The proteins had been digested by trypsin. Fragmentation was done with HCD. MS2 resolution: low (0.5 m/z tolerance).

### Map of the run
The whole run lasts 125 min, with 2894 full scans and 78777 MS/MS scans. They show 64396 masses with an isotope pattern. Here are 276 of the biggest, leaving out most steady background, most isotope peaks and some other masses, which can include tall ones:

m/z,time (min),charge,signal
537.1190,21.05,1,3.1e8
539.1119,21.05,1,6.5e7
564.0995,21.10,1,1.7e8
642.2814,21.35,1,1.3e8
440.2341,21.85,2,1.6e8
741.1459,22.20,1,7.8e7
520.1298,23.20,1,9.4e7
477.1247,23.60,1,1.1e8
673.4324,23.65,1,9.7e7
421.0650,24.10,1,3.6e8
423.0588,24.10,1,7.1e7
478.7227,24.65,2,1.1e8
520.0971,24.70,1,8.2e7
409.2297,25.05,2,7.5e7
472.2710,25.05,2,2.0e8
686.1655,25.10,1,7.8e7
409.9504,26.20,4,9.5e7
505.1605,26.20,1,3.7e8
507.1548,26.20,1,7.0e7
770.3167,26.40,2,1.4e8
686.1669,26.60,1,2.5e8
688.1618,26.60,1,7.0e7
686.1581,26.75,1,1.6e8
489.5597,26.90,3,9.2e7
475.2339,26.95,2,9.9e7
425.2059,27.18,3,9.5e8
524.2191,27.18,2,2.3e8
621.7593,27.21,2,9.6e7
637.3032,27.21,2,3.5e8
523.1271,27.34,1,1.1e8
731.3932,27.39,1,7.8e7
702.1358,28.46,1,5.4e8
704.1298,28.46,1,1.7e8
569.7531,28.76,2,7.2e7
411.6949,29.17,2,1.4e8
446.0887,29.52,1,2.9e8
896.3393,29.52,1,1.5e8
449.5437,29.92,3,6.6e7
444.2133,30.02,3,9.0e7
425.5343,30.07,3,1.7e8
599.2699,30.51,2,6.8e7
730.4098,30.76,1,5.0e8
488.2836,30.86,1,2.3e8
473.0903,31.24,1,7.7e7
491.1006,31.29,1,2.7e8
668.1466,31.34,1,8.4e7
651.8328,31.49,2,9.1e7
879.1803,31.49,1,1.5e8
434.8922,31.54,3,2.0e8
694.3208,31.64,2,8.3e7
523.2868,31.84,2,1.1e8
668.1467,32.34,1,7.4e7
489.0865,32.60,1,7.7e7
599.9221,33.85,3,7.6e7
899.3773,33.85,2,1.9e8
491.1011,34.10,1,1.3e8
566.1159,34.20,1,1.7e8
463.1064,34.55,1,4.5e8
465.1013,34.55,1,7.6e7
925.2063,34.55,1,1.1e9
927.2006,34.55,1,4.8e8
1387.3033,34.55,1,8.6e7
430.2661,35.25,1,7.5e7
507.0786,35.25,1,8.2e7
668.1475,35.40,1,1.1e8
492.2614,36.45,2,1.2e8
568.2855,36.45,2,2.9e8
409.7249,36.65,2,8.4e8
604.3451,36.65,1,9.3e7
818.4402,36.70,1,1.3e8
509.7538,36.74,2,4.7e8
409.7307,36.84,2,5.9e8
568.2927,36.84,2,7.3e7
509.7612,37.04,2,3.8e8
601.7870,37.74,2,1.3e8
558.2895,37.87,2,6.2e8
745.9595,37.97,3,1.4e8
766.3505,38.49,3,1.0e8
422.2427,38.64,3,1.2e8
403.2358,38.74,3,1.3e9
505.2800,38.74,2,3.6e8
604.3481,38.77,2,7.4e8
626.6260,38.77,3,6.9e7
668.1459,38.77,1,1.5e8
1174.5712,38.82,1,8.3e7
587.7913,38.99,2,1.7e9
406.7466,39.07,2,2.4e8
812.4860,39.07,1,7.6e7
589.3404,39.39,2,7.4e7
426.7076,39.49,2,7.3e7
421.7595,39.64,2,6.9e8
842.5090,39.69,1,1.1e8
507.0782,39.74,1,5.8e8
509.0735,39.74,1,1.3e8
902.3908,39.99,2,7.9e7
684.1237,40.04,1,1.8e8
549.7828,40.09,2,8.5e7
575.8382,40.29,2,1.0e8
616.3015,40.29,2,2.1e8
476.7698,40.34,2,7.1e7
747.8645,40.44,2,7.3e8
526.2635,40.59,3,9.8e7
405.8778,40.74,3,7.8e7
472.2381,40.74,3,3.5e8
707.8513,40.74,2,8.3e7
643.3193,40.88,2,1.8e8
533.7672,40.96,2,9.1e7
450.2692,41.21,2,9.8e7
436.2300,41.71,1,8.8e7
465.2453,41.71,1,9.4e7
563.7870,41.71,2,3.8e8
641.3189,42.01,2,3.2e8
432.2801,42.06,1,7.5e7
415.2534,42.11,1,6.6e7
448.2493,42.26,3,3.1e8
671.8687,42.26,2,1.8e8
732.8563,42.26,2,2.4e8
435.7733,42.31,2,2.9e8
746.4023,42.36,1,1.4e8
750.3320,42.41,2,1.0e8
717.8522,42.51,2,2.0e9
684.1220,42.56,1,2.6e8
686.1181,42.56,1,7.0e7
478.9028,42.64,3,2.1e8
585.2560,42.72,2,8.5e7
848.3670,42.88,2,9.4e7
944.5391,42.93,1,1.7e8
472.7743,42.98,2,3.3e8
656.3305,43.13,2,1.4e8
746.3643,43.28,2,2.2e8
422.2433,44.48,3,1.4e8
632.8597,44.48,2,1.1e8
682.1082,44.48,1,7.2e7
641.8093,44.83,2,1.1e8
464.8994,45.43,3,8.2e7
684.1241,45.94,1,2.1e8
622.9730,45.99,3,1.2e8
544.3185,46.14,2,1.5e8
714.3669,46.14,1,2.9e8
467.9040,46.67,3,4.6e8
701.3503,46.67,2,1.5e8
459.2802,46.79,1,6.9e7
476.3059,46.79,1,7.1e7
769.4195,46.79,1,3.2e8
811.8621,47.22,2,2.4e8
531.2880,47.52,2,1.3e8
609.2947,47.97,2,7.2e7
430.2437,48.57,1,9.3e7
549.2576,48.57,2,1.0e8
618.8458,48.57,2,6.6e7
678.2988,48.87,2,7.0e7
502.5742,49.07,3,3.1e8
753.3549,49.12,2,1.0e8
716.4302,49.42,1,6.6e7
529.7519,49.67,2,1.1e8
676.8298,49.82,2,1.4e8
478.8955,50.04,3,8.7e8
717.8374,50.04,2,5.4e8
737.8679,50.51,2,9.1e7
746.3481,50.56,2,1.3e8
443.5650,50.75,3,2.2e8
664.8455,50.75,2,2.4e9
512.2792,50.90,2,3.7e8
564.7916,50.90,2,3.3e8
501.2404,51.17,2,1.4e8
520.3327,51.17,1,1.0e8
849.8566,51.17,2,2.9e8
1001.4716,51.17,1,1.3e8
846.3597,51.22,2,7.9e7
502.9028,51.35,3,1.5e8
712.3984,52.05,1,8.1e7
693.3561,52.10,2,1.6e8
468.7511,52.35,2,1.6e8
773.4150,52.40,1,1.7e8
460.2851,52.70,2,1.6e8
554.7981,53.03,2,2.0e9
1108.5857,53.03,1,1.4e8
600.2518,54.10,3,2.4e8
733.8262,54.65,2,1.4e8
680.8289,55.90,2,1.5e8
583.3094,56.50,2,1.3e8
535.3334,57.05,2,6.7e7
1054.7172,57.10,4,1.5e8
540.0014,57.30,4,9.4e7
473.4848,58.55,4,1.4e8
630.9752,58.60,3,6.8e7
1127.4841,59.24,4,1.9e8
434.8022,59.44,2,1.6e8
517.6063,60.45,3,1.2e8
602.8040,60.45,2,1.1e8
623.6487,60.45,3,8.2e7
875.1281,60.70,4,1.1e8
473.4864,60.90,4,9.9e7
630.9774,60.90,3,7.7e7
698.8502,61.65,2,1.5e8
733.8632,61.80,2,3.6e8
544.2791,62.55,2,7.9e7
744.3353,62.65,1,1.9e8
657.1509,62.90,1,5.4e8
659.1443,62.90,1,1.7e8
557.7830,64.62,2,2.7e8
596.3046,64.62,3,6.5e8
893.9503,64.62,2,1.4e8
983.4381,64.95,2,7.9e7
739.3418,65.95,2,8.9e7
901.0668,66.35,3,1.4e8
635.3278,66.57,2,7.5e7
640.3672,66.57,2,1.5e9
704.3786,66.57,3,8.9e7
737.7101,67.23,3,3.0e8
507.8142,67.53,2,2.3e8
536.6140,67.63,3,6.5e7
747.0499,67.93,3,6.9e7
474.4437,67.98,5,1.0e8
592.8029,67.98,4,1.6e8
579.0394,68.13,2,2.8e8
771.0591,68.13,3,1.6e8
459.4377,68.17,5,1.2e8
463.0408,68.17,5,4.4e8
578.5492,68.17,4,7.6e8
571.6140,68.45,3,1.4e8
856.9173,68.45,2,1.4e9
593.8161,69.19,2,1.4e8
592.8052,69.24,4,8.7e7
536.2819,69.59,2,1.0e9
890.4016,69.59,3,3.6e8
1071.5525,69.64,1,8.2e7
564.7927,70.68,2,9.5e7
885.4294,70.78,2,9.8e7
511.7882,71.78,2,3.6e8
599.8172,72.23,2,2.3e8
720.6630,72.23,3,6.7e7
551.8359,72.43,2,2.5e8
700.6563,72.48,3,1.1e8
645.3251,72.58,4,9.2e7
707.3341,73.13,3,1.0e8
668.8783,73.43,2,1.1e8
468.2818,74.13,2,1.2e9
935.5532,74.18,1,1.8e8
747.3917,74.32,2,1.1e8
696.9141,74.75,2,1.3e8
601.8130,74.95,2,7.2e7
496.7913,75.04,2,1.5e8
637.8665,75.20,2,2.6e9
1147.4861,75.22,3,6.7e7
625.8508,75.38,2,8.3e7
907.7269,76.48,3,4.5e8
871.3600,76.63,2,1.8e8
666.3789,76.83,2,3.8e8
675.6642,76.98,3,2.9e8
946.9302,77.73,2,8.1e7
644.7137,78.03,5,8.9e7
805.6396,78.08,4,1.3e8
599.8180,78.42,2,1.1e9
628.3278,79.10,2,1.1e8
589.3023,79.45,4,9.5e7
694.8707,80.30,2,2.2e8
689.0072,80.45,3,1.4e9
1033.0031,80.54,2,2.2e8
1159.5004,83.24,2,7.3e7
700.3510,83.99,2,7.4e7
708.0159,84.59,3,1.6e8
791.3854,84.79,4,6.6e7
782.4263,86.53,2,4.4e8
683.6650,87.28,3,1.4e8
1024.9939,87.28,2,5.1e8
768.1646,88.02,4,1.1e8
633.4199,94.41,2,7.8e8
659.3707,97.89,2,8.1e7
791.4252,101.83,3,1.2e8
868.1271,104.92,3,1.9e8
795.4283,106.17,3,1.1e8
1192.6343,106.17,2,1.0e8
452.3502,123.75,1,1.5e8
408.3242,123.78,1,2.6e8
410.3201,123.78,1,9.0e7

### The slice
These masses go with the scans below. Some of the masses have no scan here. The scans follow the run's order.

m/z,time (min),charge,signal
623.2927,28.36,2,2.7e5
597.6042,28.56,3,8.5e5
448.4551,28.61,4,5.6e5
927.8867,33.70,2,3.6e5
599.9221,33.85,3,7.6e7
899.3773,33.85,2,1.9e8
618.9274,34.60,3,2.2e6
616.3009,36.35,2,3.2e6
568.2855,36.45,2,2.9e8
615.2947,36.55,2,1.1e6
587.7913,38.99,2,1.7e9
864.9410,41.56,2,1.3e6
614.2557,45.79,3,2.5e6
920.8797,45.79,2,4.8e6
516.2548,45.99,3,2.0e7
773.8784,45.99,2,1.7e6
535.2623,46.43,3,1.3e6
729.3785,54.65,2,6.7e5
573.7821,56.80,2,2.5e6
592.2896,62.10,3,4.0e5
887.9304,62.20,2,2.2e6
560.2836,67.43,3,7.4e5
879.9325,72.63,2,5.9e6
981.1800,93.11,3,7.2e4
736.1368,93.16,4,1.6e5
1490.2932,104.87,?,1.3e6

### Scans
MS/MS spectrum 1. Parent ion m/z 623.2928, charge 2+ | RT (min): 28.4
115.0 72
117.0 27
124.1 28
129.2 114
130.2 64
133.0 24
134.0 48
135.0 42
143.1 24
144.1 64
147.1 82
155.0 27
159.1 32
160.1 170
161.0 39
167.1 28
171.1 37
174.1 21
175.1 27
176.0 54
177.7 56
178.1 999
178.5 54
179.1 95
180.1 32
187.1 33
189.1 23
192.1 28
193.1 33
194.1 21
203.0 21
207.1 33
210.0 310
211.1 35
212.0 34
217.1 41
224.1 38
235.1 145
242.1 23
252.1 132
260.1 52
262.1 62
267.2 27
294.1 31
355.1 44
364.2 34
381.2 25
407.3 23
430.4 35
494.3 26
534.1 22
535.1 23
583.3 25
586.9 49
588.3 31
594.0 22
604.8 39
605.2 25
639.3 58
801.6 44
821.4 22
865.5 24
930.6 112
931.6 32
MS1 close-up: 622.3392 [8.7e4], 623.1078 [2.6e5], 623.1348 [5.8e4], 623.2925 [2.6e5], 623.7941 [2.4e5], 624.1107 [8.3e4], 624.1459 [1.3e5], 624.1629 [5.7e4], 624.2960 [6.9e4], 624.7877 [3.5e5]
Suggested sequence: NHEEEISM(+15.99)LK, 0.90
Interpreted peaks: 147.1: y1 +K, 260.1: y2 +L, 407.3: y3 +M(+15.99), 494.3: y4 +S, 865.5: y7 +EEI, 252.1: b2 +NH, 381.2: b3 +E, 639.3: b5 +EE, 129.2: y1-18, 235.1: b2-17, 364.2: b3-17, 821.4: b7-18, 224.1: a2

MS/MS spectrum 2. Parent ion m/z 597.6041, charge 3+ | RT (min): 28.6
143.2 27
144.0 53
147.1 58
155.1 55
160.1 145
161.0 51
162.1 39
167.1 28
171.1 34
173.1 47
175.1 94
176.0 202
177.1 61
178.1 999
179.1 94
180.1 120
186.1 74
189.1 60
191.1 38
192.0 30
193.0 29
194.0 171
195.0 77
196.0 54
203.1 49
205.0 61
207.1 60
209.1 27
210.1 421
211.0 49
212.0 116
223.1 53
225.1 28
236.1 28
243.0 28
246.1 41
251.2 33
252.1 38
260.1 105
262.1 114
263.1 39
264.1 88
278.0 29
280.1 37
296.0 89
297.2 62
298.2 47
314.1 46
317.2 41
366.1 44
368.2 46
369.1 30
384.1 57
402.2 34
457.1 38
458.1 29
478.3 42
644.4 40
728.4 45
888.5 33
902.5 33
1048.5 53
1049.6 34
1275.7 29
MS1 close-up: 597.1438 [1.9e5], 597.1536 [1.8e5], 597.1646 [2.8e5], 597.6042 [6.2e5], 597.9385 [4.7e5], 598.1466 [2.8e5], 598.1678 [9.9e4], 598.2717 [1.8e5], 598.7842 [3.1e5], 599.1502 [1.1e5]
Suggested sequence: KMANAGAVC(+57.02)C(+57.02)HLSEDK, 0.90
Interpreted peaks: 147.1: y1 +K, 262.1: y2 +D, 478.3: y4 +SE, 296.0: y5^2 +L, 728.4: y6 +H, 888.5: y7 +C(+57.02), 1048.5: y8 +C(+57.02), 1275.7: y11 +GAV, 260.1: b2 +KM, 644.4: b7, 1049.6: y8 M+1

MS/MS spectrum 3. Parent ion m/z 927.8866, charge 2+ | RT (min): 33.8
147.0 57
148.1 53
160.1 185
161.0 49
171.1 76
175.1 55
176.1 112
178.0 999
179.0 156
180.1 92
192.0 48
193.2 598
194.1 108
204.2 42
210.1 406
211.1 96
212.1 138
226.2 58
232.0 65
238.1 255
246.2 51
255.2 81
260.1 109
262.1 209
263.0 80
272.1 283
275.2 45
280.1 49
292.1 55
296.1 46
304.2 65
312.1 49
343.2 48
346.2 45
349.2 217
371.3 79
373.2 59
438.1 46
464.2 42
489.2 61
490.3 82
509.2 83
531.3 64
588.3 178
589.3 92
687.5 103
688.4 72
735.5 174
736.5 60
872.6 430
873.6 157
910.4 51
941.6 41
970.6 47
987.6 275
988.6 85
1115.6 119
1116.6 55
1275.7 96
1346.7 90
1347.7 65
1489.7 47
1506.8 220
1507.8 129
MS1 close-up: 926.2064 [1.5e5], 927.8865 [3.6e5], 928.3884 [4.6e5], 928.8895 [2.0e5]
Suggested sequence: no reliable match

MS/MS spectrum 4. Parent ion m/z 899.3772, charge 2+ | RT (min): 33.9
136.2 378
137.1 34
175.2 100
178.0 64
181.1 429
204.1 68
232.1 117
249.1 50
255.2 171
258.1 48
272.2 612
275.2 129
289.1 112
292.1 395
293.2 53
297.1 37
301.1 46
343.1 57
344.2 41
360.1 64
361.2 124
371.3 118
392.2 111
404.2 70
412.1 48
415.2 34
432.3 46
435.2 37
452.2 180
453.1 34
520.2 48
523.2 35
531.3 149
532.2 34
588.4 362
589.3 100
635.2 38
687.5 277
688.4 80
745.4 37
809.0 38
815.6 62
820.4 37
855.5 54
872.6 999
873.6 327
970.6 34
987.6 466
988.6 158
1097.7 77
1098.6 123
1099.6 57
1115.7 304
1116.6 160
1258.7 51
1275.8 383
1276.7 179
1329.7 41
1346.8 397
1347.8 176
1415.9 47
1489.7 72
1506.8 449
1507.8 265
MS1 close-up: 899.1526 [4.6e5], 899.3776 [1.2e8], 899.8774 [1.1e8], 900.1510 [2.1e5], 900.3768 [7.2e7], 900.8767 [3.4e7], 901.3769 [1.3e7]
Suggested sequence: YQC(+57.02)AC(+57.02)QDGQVGC(+57.02)VPR, 0.99
Interpreted peaks: 175.2: y1 +R, 272.2: y2 +P, 371.3: y3 +V, 531.3: y4 +C(+57.02), 588.4: y5 +G, 687.5: y6 +V, 815.6: y7 +Q, 872.6: y8 +G, 987.6: y9 +D, 1115.7: y10 +Q, 1275.8: y11 +C(+57.02), 1346.8: y12 +A, 1506.8: y13 +C(+57.02), 292.1: b2 +YQ, 452.2: b3 +C(+57.02), 523.2: b4 +A, 255.2: y2-17, 855.5: y8-17, 970.6: y9-17, 1097.7: y10-18, 1098.6: y10-17, 1258.7: y11-17, 1329.7: y12-17, 1489.7: y13-17, 809.0: y14-18^2, 275.2: b2-17, 435.2: b3-17, 453.1: b3 M+1, 532.2: y4 M+1, 589.3: y5 M+1, 688.4: y6 M+1, 873.6: y8 M+1, 988.6: y9 M+1, 1099.6: y10-17 M+1, 1116.6: y10 M+1, 1276.7: y11 M+1, 1347.8: y12 M+1, 1507.8: y13 M+1

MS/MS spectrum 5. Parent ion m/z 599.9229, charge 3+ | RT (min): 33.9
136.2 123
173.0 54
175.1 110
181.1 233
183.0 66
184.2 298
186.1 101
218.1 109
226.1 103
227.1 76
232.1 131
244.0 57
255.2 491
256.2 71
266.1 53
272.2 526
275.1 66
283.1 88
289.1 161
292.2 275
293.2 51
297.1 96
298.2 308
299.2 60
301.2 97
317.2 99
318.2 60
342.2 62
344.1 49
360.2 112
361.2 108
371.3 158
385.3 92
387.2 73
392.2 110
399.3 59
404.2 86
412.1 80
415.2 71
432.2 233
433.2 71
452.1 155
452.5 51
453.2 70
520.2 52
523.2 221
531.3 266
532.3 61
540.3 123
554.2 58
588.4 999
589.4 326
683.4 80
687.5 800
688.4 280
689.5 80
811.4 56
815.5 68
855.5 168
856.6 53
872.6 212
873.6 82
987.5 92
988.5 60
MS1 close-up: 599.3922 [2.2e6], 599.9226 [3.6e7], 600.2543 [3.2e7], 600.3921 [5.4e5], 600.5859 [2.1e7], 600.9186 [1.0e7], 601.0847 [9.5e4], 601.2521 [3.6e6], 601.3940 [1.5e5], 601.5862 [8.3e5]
Same neutral mass as scan 4, in a different charge state and at about the same time. The peaks in common include that scan's y2, y3, y4, y5, y6, y7, y8 and y9.
Suggested sequence: YQC(+57.02)AC(+57.02)QDGQVGC(+57.02)VPR, 0.99
Interpreted peaks: 175.1: y1 +R, 272.2: y2 +P, 371.3: y3 +V, 186.1: y3^2, 531.3: y4 +C(+57.02), 266.1: y4^2, 588.4: y5 +G, 687.5: y6 +V, 815.5: y7 +Q, 872.6: y8 +G, 987.5: y9 +D, 292.2: b2 +YQ, 452.1: b3 +C(+57.02), 523.2: b4 +A, 683.4: b5 +C(+57.02), 811.4: b6 +Q, 255.2: y2-17, 855.5: y8-17, 275.1: b2-17, 136.2: imm Y, 532.3: y4 M+1, 589.4: y5 M+1, 688.4: y6 M+1, 856.6: y8-17 M+1, 873.6: y8 M+1, 988.5: y9 M+1

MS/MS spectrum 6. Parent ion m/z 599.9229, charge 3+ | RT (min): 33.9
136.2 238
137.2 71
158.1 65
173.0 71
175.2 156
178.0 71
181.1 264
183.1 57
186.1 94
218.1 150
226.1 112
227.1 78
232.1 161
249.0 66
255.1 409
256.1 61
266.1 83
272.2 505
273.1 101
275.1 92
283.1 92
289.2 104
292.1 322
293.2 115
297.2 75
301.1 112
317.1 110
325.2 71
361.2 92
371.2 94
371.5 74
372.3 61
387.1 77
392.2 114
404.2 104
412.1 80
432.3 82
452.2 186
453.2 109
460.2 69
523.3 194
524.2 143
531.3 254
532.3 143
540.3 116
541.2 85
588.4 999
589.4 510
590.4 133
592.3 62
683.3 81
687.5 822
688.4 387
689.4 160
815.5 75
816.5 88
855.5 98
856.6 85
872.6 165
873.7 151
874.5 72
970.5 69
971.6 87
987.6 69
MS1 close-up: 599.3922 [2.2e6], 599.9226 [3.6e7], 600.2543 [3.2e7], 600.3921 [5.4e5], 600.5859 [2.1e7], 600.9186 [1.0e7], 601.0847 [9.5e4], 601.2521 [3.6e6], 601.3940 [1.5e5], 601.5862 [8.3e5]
The same precursor as scan 5 and at about the same time. Recurring here: scan 5's y3, y4, y4^2, y5, y6, y7, y8 and y9.
Suggested sequence: YQC(+57.02)AC(+57.02)QDGQVGC(+57.02)VPR, 0.99
Interpreted peaks: 175.2: y1 +R, 272.2: y2 +P, 371.2: y3 +V, 531.3: y4 +C(+57.02), 266.1: y4^2, 588.4: y5 +G, 687.5: y6 +V, 815.5: y7 +Q, 872.6: y8 +G, 987.6: y9 +D, 292.1: b2 +YQ, 452.2: b3 +C(+57.02), 523.3: b4 +A, 683.3: b5 +C(+57.02), 158.1: y1-17, 970.5: y9-17, 275.1: b2-17, 136.2: imm Y, 589.4: y5 M+1, 688.4: y6 M+1

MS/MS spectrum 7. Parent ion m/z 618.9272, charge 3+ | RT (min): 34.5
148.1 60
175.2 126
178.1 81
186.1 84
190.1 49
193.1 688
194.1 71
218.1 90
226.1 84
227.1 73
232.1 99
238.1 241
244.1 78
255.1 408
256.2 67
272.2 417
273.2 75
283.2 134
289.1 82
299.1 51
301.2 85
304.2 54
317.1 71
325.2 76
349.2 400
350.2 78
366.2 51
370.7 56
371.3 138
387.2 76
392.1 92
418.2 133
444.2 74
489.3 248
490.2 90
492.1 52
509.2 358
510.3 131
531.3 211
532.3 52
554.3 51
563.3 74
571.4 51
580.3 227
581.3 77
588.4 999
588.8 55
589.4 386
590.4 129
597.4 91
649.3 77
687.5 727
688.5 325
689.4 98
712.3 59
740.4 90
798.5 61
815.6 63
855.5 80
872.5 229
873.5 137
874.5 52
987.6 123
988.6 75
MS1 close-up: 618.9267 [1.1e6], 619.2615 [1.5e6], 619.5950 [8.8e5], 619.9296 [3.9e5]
Against scan 5, this peptide measures about 57.01 Da heavier. Recurring here: scan 5's y3, y3^2, y4, y5, y6, y7, y8 and y9. Moved by the same mass: that scan's b2 to 349.2, b3 to 509.2, b4 to 580.3, b5 to 740.4.
Suggested sequence: (+57.02)-YQC(+57.02)AC(+57.02)QDGQVGC(+57.02)VPR, 0.75
Interpreted peaks: 175.2: y1 +R, 272.2: y2 +P, 371.3: y3 +V, 186.1: y3^2, 531.3: y4 +C(+57.02), 588.4: y5 +G, 687.5: y6 +V, 815.6: y7 +Q, 872.5: y8 +G, 987.6: y9 +D, 349.2: b2 +(+57.02)-YQ, 509.2: b3 +C(+57.02), 580.3: b4 +A, 740.4: b5 +C(+57.02), 571.4: y5-17, 798.5: y7-17, 855.5: y8-17, 563.3: b4-17, 193.1: a1, 712.3: a5, 255.1: b3^2 or y2-17, 350.2: b2 M+1, 510.3: b3 M+1, 532.3: y4 M+1, 581.3: b4 M+1, 688.5: y6 M+1, 873.5: y8 M+1, 988.6: y9 M+1

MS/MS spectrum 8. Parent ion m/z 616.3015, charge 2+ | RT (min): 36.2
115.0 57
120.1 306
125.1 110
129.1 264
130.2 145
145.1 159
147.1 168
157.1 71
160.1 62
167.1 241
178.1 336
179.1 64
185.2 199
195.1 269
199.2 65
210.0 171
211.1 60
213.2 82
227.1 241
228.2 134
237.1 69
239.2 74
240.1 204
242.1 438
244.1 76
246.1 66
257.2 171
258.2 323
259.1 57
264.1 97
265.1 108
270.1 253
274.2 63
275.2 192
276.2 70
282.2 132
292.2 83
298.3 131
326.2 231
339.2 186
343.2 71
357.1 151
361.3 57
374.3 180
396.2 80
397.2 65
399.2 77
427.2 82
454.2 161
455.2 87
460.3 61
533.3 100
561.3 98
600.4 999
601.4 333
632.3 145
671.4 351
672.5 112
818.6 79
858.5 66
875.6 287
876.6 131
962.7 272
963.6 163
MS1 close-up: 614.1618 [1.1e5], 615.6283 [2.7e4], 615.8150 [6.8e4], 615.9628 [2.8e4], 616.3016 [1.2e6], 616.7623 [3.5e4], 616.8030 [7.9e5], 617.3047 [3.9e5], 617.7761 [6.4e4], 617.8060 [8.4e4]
Suggested sequence: (+57.02)-DPSGFAPEVQK, 0.65 / D(+57.02)PSGFAPEVQK, 0.05
Positional isomers that this scan does not fully resolve.
Interpreted peaks under the best match: 147.1: y1 +K, 275.2: y2 +Q, 374.3: y3 +V, 600.4: y5 +PE, 671.4: y6 +A, 818.6: y7 +F, 875.6: y8 +G, 962.7: y9 +S, 270.1: b2 +(+57.02)-DP, 357.1: b3 +S, 561.3: b5 +GF, 632.3: b6 +A, 129.1: y1-18, 257.2: y2-18, 258.2: y2-17, 339.2: b3-18, 396.2: b4-18, 145.1: a1, 242.1: a2, 533.3: a5, 120.1: imm F, 601.4: y5 M+1, 672.5: y6 M+1, 876.6: y8 M+1, 963.6: y9 M+1

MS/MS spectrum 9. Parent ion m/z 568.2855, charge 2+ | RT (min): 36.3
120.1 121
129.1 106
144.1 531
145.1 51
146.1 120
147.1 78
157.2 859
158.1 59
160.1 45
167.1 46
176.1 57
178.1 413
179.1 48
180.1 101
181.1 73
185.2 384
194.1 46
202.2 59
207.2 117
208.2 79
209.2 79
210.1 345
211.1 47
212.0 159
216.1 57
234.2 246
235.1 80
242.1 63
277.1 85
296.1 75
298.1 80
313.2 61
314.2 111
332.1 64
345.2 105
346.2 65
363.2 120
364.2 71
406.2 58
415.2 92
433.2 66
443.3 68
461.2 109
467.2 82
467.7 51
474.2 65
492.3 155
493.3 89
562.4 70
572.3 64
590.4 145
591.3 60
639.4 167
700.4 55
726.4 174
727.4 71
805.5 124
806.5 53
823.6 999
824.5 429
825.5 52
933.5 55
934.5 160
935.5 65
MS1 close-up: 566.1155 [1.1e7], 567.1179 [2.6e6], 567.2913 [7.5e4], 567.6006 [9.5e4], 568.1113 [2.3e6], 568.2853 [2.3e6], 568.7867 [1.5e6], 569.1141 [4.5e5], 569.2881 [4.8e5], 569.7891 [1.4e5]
Suggested sequence: RRDSC(+57.02)LNSK, 0.95
Interpreted peaks: 234.2: y2 +SK, 461.2: y4 +LN, 823.6: y7 +DSC(+57.02), 313.2: b2 +RR, 216.1: y2-18, 443.3: y4-18, 296.1: b2-17, 129.1: a1 or y1-18, 824.5: y7 M+1

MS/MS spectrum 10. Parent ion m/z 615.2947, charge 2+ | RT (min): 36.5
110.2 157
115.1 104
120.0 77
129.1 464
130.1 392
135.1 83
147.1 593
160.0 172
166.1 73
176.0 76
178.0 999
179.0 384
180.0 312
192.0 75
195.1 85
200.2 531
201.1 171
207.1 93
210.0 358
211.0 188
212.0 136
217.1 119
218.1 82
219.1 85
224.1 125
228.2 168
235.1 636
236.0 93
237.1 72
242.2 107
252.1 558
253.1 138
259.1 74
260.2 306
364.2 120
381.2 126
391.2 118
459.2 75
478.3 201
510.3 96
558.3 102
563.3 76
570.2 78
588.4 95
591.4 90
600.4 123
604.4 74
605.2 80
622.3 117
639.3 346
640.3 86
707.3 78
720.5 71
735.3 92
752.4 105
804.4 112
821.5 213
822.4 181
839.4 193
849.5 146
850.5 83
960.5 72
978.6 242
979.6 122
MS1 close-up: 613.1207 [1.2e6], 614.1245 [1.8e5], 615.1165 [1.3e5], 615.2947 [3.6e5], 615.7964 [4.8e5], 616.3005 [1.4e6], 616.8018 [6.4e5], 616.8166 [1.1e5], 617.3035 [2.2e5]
Compared with scan 1, the neutral mass is about 16.00 Da lighter. Shared peaks include scan 1's b2, b3, b5, y1 and y2. Shifted by that mass: that scan's y3 to 391.2, y4 to 478.3, y7 to 849.5.
Suggested sequence: NHEEEISMLK, 0.99
Interpreted peaks: 147.1: y1 +K, 260.2: y2 +L, 391.2: y3 +M, 478.3: y4 +S, 591.4: y5 +I, 720.5: y6 +E, 849.5: y7 +E, 978.6: y8 +E, 558.3: y9^2 +H, 252.1: b2 +NH, 381.2: b3 +E, 510.3: b4 +E, 639.3: b5 +E, 752.4: b6 +I, 839.4: b7 +S, 129.1: y1-18, 242.2: y2-18, 960.5: y8-18, 235.1: b2-17, 364.2: b3-17, 622.3: b5-17, 735.3: b6-17, 821.5: b7-18, 224.1: a2, 110.2: imm H, 640.3: b5 M+1, 850.5: y7 M+1, 979.6: y8 M+1

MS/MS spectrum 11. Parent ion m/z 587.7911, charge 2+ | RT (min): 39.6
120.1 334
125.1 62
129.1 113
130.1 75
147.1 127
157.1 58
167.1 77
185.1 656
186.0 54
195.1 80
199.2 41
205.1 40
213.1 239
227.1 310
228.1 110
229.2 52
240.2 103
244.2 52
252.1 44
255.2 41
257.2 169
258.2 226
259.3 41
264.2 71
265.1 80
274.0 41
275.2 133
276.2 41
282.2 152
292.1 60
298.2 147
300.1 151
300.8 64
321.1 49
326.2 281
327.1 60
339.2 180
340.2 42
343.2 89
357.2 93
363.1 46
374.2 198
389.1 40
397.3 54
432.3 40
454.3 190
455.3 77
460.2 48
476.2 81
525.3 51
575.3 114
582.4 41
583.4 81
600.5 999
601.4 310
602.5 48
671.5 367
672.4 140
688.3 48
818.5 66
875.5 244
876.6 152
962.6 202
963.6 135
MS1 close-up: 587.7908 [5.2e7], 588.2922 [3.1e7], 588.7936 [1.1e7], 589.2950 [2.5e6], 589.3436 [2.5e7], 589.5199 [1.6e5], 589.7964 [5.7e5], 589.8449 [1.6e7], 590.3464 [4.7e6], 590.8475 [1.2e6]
Suggested sequence: DPSGFAPEVQK, 0.99
Interpreted peaks: 147.1: y1 +K, 275.2: y2 +Q, 374.2: y3 +V, 600.5: y5 +PE, 300.8: y5^2, 671.5: y6 +A, 818.5: y7 +F, 875.5: y8 +G, 962.6: y9 +S, 213.1: b2 +DP, 300.1: b3 +S, 357.2: b4 +G, 575.3: b6 +FA, 129.1: y1-18, 257.2: y2-18, 258.2: y2-17, 582.4: y5-18, 583.4: y5-17, 195.1: b2-18, 282.2: b3-18, 339.2: b4-18, 185.1: a2, 120.1: imm F, 601.4: y5 M+1, 876.6: y8 M+1, 963.6: y9 M+1

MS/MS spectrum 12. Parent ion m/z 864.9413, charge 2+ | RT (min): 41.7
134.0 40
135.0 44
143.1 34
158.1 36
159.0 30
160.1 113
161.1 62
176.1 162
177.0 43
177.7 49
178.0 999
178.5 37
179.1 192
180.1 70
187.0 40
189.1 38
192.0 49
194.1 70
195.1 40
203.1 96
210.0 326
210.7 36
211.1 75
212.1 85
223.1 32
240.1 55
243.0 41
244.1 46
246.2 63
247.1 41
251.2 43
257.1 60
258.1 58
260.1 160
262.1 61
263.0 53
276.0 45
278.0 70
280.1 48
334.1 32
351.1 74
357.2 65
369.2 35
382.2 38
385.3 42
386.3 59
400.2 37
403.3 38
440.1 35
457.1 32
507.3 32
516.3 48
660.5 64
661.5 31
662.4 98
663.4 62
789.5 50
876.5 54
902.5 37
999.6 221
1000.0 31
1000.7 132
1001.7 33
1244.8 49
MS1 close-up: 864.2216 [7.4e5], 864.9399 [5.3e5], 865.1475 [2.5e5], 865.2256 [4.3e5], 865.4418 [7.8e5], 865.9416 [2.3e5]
Suggested sequence: IDQQSSAPLEGSLQQK, 0.90
Interpreted peaks: 403.3: y3 +QQK, 516.3: y4 +L, 660.5: y6 +GS, 789.5: y7 +E, 902.5: y8 +L, 999.6: y9 +P, 1244.8: y12 +SSA, 357.2: b3 +IDQ, 385.3: y3-18, 386.3: y3-17, 212.1: b2-17, 661.5: y6 M+1

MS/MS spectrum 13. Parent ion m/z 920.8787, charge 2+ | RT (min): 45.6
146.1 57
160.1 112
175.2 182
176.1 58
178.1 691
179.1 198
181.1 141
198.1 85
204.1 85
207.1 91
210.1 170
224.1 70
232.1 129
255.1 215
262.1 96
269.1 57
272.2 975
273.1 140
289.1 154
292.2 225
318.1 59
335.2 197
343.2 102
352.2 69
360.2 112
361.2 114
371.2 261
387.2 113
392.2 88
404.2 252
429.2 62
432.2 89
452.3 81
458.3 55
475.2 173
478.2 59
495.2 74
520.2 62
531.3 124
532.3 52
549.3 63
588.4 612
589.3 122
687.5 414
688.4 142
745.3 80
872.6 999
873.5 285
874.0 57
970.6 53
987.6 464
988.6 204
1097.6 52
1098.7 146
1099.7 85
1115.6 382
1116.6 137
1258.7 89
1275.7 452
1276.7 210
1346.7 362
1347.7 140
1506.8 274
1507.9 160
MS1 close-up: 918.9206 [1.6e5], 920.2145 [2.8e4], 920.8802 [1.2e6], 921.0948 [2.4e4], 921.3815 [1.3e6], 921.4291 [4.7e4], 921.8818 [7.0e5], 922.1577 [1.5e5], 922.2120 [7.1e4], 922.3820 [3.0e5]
Against scan 5, the neutral mass is about 43.00 Da heavier. Recurring here: that scan's y1, y2, y3, y4, y5, y6, y8 and y9. Shifted by that mass: that scan's b2 to 335.2, b3 to 495.2.
Suggested sequence: (+43.01)-YQC(+57.02)AC(+57.02)QDGQVGC(+57.02)VPR, 0.70
Interpreted peaks: 175.2: y1 +R, 272.2: y2 +P, 371.2: y3 +V, 531.3: y4 +C(+57.02), 588.4: y5 +G, 687.5: y6 +V, 872.6: y8 +GQ, 987.6: y9 +D, 1115.6: y10 +Q, 1275.7: y11 +C(+57.02), 1346.7: y12 +A, 1506.8: y13 +C(+57.02), 207.1: b1 +(+43.01)-Y, 335.2: b2 +Q, 495.2: b3 +C(+57.02), 970.6: y9-17, 1097.6: y10-18, 1098.7: y10-17, 1258.7: y11-17, 318.1: b2-17, 478.2: b3-17, 549.3: b4-17, 532.3: y4 M+1, 589.3: y5 M+1, 688.4: y6 M+1, 873.5: y8 M+1, 988.6: y9 M+1, 1099.7: y10-17 M+1, 1116.6: y10 M+1, 1276.7: y11 M+1, 1347.7: y12 M+1, 1507.9: y13 M+1

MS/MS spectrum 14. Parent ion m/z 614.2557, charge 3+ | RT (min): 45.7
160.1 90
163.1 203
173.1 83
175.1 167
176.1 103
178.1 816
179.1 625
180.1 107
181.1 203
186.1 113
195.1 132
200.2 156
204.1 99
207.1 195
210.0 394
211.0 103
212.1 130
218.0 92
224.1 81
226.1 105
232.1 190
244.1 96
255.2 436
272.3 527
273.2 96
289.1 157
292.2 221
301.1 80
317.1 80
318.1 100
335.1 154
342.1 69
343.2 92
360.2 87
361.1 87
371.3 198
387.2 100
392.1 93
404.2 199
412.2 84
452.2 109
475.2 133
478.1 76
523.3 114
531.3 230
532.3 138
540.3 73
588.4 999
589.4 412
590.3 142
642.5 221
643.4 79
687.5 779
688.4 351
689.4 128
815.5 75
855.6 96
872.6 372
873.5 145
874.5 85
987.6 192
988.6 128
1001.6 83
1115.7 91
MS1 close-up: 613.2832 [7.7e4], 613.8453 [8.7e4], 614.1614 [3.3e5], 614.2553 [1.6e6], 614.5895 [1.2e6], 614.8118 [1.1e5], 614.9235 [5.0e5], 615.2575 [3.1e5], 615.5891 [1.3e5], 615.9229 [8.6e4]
Compared with scan 5, the neutral mass is about 43.00 Da heavier. Shared peaks include scan 5's y3, y3^2, y4, y5, y6, y7, y8 and y9. Shifted by that mass: scan 5's b2 to 335.1.
Suggested sequence: (+43.01)-YQC(+57.02)AC(+57.02)QDGQVGC(+57.02)VPR, 0.85
Interpreted peaks: 175.1: y1 +R, 272.3: y2 +P, 371.3: y3 +V, 186.1: y3^2, 531.3: y4 +C(+57.02), 588.4: y5 +G, 687.5: y6 +V, 815.5: y7 +Q, 872.6: y8 +G, 987.6: y9 +D, 1115.7: y10 +Q, 207.1: b1 +(+43.01)-Y, 335.1: b2 +Q, 255.2: y2-17, 318.1: b2-17, 478.1: b3-17, 589.4: y5 M+1, 688.4: y6 M+1, 873.5: y8 M+1, 988.6: y9 M+1

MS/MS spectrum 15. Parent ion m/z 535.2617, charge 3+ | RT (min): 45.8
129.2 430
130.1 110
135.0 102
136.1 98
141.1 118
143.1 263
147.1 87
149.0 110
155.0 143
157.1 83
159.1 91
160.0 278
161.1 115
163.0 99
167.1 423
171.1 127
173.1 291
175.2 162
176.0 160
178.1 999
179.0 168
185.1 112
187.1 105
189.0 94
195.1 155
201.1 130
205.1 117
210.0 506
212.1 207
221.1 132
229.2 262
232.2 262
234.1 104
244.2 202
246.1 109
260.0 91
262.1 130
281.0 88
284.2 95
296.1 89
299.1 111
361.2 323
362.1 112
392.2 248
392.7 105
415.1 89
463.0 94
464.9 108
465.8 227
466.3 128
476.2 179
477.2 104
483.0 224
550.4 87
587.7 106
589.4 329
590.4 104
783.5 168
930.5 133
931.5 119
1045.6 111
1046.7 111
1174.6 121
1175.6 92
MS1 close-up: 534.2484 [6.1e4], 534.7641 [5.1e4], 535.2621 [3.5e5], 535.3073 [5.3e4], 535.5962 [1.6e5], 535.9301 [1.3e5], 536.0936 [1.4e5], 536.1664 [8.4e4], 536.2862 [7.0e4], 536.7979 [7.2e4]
Suggested sequence: KTSLEDFH(+57.02)LDEGR, 0.90
Interpreted peaks: 175.2: y1 +R, 232.2: y2 +G, 361.2: y3 +E, 476.2: y4 +D, 589.4: y5 +L, 783.5: y6 +H(+57.02), 930.5: y7 +F, 465.8: y7^2, 1045.6: y8 +D, 1174.6: y9 +E, 587.7: y9^2, 157.1: y1-18, 392.2: y6^2 or y9^3, 362.1: y3 M+1, 590.4: y5 M+1, 1175.6: y9 M+1

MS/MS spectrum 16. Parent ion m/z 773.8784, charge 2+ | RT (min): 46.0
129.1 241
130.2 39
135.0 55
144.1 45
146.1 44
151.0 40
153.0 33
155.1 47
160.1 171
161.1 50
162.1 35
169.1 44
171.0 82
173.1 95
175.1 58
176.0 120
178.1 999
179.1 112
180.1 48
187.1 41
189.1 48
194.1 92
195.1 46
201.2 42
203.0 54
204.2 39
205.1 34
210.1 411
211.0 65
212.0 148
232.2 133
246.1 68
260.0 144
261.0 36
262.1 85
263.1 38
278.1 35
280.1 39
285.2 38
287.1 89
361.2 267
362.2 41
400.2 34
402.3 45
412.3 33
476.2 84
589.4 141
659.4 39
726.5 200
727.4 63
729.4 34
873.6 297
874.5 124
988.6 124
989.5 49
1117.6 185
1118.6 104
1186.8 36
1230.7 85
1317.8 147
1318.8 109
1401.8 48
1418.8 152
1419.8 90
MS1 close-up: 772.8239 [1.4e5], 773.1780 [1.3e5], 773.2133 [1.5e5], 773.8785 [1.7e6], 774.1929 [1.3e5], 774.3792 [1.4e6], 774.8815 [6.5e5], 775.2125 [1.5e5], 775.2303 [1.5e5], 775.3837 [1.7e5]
Relative to scan 15, this peptide measures about 57.02 Da lighter. The peaks in common include scan 15's y1, y2, y3, y4 and y5. Moved by the same mass: that scan's y6 to 726.5, y7 to 873.6, y8 to 988.6, y9 to 1117.6.
Suggested sequence: KTSLEDFHLDEGR, 0.99
Interpreted peaks: 175.1: y1 +R, 232.2: y2 +G, 361.2: y3 +E, 476.2: y4 +D, 589.4: y5 +L, 726.5: y6 +H, 873.6: y7 +F, 988.6: y8 +D, 1117.6: y9 +E, 1230.7: y10 +L, 1317.8: y11 +S, 659.4: y11^2, 1418.8: y12 +T, 1186.8: b10, 1401.8: y12-17, 412.3: b4-18, 362.2: y3 M+1, 727.4: y6 M+1, 874.5: y7 M+1, 989.5: y8 M+1, 1118.6: y9 M+1, 1318.8: y11 M+1, 1419.8: y12 M+1

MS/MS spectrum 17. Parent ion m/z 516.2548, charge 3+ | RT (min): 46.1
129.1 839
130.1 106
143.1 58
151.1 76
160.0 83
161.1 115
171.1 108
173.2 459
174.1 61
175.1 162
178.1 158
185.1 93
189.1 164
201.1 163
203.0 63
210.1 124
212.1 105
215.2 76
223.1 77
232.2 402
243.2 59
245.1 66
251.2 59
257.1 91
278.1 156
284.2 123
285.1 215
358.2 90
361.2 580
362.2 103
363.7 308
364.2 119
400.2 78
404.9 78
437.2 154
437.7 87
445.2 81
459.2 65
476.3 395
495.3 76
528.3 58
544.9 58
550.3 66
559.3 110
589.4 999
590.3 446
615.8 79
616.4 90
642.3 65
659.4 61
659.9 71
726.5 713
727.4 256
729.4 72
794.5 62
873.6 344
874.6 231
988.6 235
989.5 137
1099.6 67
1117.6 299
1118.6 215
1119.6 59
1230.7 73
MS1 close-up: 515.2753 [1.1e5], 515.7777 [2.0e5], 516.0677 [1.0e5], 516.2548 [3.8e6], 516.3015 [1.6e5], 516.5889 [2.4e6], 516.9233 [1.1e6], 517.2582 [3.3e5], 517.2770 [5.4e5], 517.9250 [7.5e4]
The same neutral mass as scan 16, in a different charge state and at about the same time. Recurring here: scan 16's y4, y5, y6, y7, y8, y9, y10 and y11^2.
Suggested sequence: KTSLEDFHLDEGR, 0.99
Interpreted peaks: 175.1: y1 +R, 232.2: y2 +G, 361.2: y3 +E, 476.3: y4 +D, 589.4: y5 +L, 726.5: y6 +H, 363.7: y6^2, 243.2: y6^3, 873.6: y7 +F, 437.2: y7^2, 988.6: y8 +D, 1117.6: y9 +E, 1230.7: y10 +L, 615.8: y10^2, 659.4: y11^2 +S, 358.2: b9^3, 215.2: y2-17, 459.2: y4-17, 1099.6: y9-18, 550.3: y9-18^2, 212.1: b2-18, 559.3: b5 or y9^2, 362.2: y3 M+1, 590.3: y5 M+1, 727.4: y6 M+1, 874.6: y7 M+1, 989.5: y8 M+1, 1118.6: y9 M+1

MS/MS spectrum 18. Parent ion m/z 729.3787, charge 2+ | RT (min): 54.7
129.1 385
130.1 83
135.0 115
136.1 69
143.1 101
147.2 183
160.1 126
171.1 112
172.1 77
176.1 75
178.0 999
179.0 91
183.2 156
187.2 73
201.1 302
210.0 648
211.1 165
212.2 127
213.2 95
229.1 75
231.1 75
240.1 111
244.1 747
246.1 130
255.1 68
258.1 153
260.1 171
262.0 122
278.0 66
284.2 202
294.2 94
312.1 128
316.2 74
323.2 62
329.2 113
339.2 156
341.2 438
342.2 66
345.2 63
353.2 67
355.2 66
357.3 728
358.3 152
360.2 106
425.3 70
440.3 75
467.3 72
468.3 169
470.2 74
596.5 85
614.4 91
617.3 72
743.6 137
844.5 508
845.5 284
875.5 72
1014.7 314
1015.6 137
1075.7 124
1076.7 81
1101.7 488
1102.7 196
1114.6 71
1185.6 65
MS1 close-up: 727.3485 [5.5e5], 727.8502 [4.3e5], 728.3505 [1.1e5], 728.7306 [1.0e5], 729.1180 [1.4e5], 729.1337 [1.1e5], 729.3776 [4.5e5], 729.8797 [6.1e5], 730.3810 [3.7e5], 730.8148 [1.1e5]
Suggested sequence: GADLSGITEEQPLK, 0.99
Interpreted peaks: 147.2: y1 +K, 260.1: y2 +L, 743.6: y6, 844.5: y7 +T, 1014.7: y9 +GI, 1101.7: y10 +S, 129.1: b2 +GA, 244.1: b3 +D, 467.3: y4-18, 468.3: y4-17, 329.2: a4, 339.2: b4-18 or y3-18, 357.3: b4 or y3, 596.5: b7-18 or y5-18, 614.4: y5 or b7, 845.5: y7 M+1, 1015.6: y9 M+1, 1102.7: y10 M+1

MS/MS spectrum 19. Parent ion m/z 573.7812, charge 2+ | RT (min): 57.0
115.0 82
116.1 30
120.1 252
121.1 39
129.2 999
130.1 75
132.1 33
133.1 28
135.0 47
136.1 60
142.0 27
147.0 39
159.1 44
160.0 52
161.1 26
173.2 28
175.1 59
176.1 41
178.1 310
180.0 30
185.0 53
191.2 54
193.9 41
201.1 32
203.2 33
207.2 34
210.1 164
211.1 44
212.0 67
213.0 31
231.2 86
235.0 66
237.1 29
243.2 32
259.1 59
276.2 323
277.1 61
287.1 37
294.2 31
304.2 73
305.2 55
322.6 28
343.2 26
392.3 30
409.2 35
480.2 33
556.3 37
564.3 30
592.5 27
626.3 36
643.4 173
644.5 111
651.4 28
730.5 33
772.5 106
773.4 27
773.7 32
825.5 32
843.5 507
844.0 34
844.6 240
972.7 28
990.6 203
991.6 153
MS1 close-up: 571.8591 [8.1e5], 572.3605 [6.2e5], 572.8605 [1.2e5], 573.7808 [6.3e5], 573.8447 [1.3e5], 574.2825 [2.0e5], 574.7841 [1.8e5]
Suggested sequence: (+57.02)-VFAEYASFR, 0.80
Interpreted peaks: 643.4: y5, 772.5: y6 +E, 843.5: y7 +A, 990.6: y8 +F, 392.3: y3-17, 626.3: y5-17, 129.2: a1, 276.2: a2, 120.1: imm F, 136.1: imm Y, 773.4: y6 M+1, 991.6: y8 M+1

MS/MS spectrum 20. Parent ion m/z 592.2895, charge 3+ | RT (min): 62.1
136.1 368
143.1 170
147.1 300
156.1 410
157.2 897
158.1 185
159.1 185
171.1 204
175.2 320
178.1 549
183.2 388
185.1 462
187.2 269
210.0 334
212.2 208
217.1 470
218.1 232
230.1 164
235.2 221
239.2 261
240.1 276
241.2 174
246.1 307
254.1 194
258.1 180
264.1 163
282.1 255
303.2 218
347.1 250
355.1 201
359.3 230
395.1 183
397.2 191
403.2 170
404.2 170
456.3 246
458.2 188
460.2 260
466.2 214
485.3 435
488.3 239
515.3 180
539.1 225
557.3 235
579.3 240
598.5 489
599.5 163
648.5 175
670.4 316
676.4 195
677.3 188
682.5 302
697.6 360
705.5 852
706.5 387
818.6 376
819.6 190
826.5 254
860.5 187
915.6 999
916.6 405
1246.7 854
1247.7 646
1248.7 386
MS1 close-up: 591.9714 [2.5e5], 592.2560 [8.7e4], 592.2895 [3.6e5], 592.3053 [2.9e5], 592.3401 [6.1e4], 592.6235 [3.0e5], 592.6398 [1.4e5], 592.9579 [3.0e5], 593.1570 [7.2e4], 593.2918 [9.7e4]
Suggested sequence: ALSM(+15.99)C(+57.02)PPSPLGC(+57.02)ELVK, 0.99
Interpreted peaks: 147.1: y1 +K, 246.1: y2 +V, 359.3: y3 +L, 488.3: y4 +E, 648.5: y5 +C(+57.02), 705.5: y6 +G, 818.6: y7 +L, 915.6: y8 +P, 458.2: y8^2, 185.1: b2 +AL, 579.3: b5 +SM(+15.99)C(+57.02), 676.4: b6 +P, 860.5: b8 +PS, 254.1: b3-18, 157.2: a2, 706.5: y6 M+1, 819.6: y7 M+1, 916.6: y8 M+1

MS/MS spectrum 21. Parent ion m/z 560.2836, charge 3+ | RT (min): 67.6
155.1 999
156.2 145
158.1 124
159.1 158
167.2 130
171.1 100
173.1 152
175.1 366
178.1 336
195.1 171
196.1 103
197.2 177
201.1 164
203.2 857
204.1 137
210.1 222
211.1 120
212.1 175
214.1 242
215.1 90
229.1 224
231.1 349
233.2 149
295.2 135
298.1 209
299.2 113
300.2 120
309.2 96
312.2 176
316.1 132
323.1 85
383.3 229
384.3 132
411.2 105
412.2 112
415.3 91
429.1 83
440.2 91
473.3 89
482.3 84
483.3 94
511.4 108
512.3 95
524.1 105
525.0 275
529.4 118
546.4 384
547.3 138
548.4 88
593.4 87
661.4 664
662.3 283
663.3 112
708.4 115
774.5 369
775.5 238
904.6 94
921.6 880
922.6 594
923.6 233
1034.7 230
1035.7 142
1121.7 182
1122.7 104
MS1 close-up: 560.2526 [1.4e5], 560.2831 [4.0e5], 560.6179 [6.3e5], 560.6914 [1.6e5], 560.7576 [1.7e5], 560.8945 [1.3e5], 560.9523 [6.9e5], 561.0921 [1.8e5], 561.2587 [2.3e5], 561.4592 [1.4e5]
Suggested sequence: VMVNNSIFLDYAHR, 0.99
Interpreted peaks: 175.1: y1 +R, 312.2: y2 +H, 383.3: y3 +A, 546.4: y4 +Y, 661.4: y5 +D, 774.5: y6 +L, 921.6: y7 +F, 1034.7: y8 +I, 1121.7: y9 +S, 231.1: b2 +VM, 203.2: a2, 547.3: y4 M+1, 662.3: y5 M+1, 775.5: y6 M+1, 922.6: y7 M+1, 1035.7: y8 M+1, 1122.7: y9 M+1

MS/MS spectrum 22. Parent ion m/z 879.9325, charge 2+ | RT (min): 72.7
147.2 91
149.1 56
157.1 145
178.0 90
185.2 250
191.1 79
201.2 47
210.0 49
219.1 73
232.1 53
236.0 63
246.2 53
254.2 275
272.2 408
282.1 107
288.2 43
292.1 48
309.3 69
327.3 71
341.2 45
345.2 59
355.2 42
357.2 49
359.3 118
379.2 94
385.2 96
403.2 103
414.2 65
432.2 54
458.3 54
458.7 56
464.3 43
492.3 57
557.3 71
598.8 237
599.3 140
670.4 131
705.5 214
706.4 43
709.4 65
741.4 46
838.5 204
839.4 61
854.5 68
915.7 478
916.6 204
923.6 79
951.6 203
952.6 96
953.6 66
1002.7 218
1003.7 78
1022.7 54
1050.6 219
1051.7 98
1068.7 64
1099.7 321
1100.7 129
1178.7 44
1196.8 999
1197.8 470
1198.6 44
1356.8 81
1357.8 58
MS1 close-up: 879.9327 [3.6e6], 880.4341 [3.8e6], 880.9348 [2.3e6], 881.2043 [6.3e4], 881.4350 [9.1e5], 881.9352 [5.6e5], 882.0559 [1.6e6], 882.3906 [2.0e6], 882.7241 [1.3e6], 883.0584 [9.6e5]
Compared with scan 20, the neutral mass is about 16.00 Da lighter. Recurring here: that scan's b2, y1, y2, y3, y6, y8 and y8^2.
Suggested sequence: ALSMC(+57.02)PPSPLGC(+57.02)ELVK, 0.99
Interpreted peaks: 147.2: y1 +K, 246.2: y2 +V, 359.3: y3 +L, 705.5: y6 +GC(+57.02)E, 915.7: y8 +PL, 458.3: y8^2, 1002.7: y9 +S, 1099.7: y10 +P, 1196.8: y11 +P, 598.8: y11^2, 1356.8: y12 +C(+57.02), 185.2: b2 +AL, 272.2: b3 +S, 403.2: b4 +M, 1178.7: y11-18, 254.2: b3-18, 385.2: b4-18, 923.6: b9-18, 157.1: a2, 706.4: y6 M+1, 916.6: y8 M+1, 1003.7: y9 M+1, 1100.7: y10 M+1, 1197.8: y11 M+1, 1357.8: y12 M+1

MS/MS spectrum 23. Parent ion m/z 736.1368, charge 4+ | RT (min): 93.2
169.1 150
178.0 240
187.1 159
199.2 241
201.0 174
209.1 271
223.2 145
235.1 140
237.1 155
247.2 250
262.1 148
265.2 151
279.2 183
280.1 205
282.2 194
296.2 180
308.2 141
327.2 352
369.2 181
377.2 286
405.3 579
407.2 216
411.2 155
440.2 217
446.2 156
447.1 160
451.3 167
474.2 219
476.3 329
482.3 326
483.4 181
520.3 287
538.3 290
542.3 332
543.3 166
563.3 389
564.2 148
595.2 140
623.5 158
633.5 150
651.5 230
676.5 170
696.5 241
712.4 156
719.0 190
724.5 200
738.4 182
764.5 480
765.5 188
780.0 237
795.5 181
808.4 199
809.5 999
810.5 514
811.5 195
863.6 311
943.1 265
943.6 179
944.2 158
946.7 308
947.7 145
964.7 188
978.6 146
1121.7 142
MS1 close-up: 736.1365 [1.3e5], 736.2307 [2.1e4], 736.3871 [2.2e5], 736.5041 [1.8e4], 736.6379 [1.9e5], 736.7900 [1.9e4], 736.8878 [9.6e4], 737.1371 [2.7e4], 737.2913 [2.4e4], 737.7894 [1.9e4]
Suggested sequence: LLSHSLLVTLAC(+57.02)HLPNDFTPAVHASLD, 0.99
Interpreted peaks: 247.2: y2 +LD, 405.3: y4 +AS, 542.3: y5 +H, 712.4: y7 +AV, 809.5: y8 +P, 451.3: b4, 538.3: b5 +S, 651.5: b6 +L, 764.5: b7 +L, 863.6: b8 +V, 964.7: b9 +T, 780.0: b14^2, 943.1: b17^2 +PND, 296.2: b3-18, 946.7: b9-18, 199.2: a2, 765.5: b7 M+1, 810.5: y8 M+1, 947.7: b9-18 M+1

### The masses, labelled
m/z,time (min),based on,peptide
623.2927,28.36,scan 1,NHEEEISM(+15.99)LK
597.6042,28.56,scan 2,KMANAGAVC(+57.02)C(+57.02)HLSEDK
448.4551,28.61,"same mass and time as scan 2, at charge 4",KMANAGAVC(+57.02)C(+57.02)HLSEDK
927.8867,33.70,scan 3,unlabelled
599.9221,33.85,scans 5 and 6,YQC(+57.02)AC(+57.02)QDGQVGC(+57.02)VPR
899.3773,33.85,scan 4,YQC(+57.02)AC(+57.02)QDGQVGC(+57.02)VPR
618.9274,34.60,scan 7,(+57.02)-YQC(+57.02)AC(+57.02)QDGQVGC(+57.02)VPR (uncertain)
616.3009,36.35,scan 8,(+57.02)-DPSGFAPEVQK (uncertain)
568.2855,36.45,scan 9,RRDSC(+57.02)LNSK
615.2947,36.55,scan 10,NHEEEISMLK
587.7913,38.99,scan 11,DPSGFAPEVQK
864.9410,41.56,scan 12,IDQQSSAPLEGSLQQK
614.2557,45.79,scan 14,(+43.01)-YQC(+57.02)AC(+57.02)QDGQVGC(+57.02)VPR
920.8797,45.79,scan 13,(+43.01)-YQC(+57.02)AC(+57.02)QDGQVGC(+57.02)VPR (uncertain)
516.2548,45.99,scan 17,KTSLEDFHLDEGR
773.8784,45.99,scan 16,KTSLEDFHLDEGR
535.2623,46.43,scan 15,KTSLEDFH(+57.02)LDEGR
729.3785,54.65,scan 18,GADLSGITEEQPLK
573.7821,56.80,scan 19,(+57.02)-VFAEYASFR (uncertain)
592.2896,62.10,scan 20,ALSM(+15.99)C(+57.02)PPSPLGC(+57.02)ELVK
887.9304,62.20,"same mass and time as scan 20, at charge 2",ALSM(+15.99)C(+57.02)PPSPLGC(+57.02)ELVK
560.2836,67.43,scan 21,VMVNNSIFLDYAHR
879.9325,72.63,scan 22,ALSMC(+57.02)PPSPLGC(+57.02)ELVK
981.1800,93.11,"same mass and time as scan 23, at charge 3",LLSHSLLVTLAC(+57.02)HLPNDFTPAVHASLD
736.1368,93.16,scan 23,LLSHSLLVTLAC(+57.02)HLPNDFTPAVHASLD
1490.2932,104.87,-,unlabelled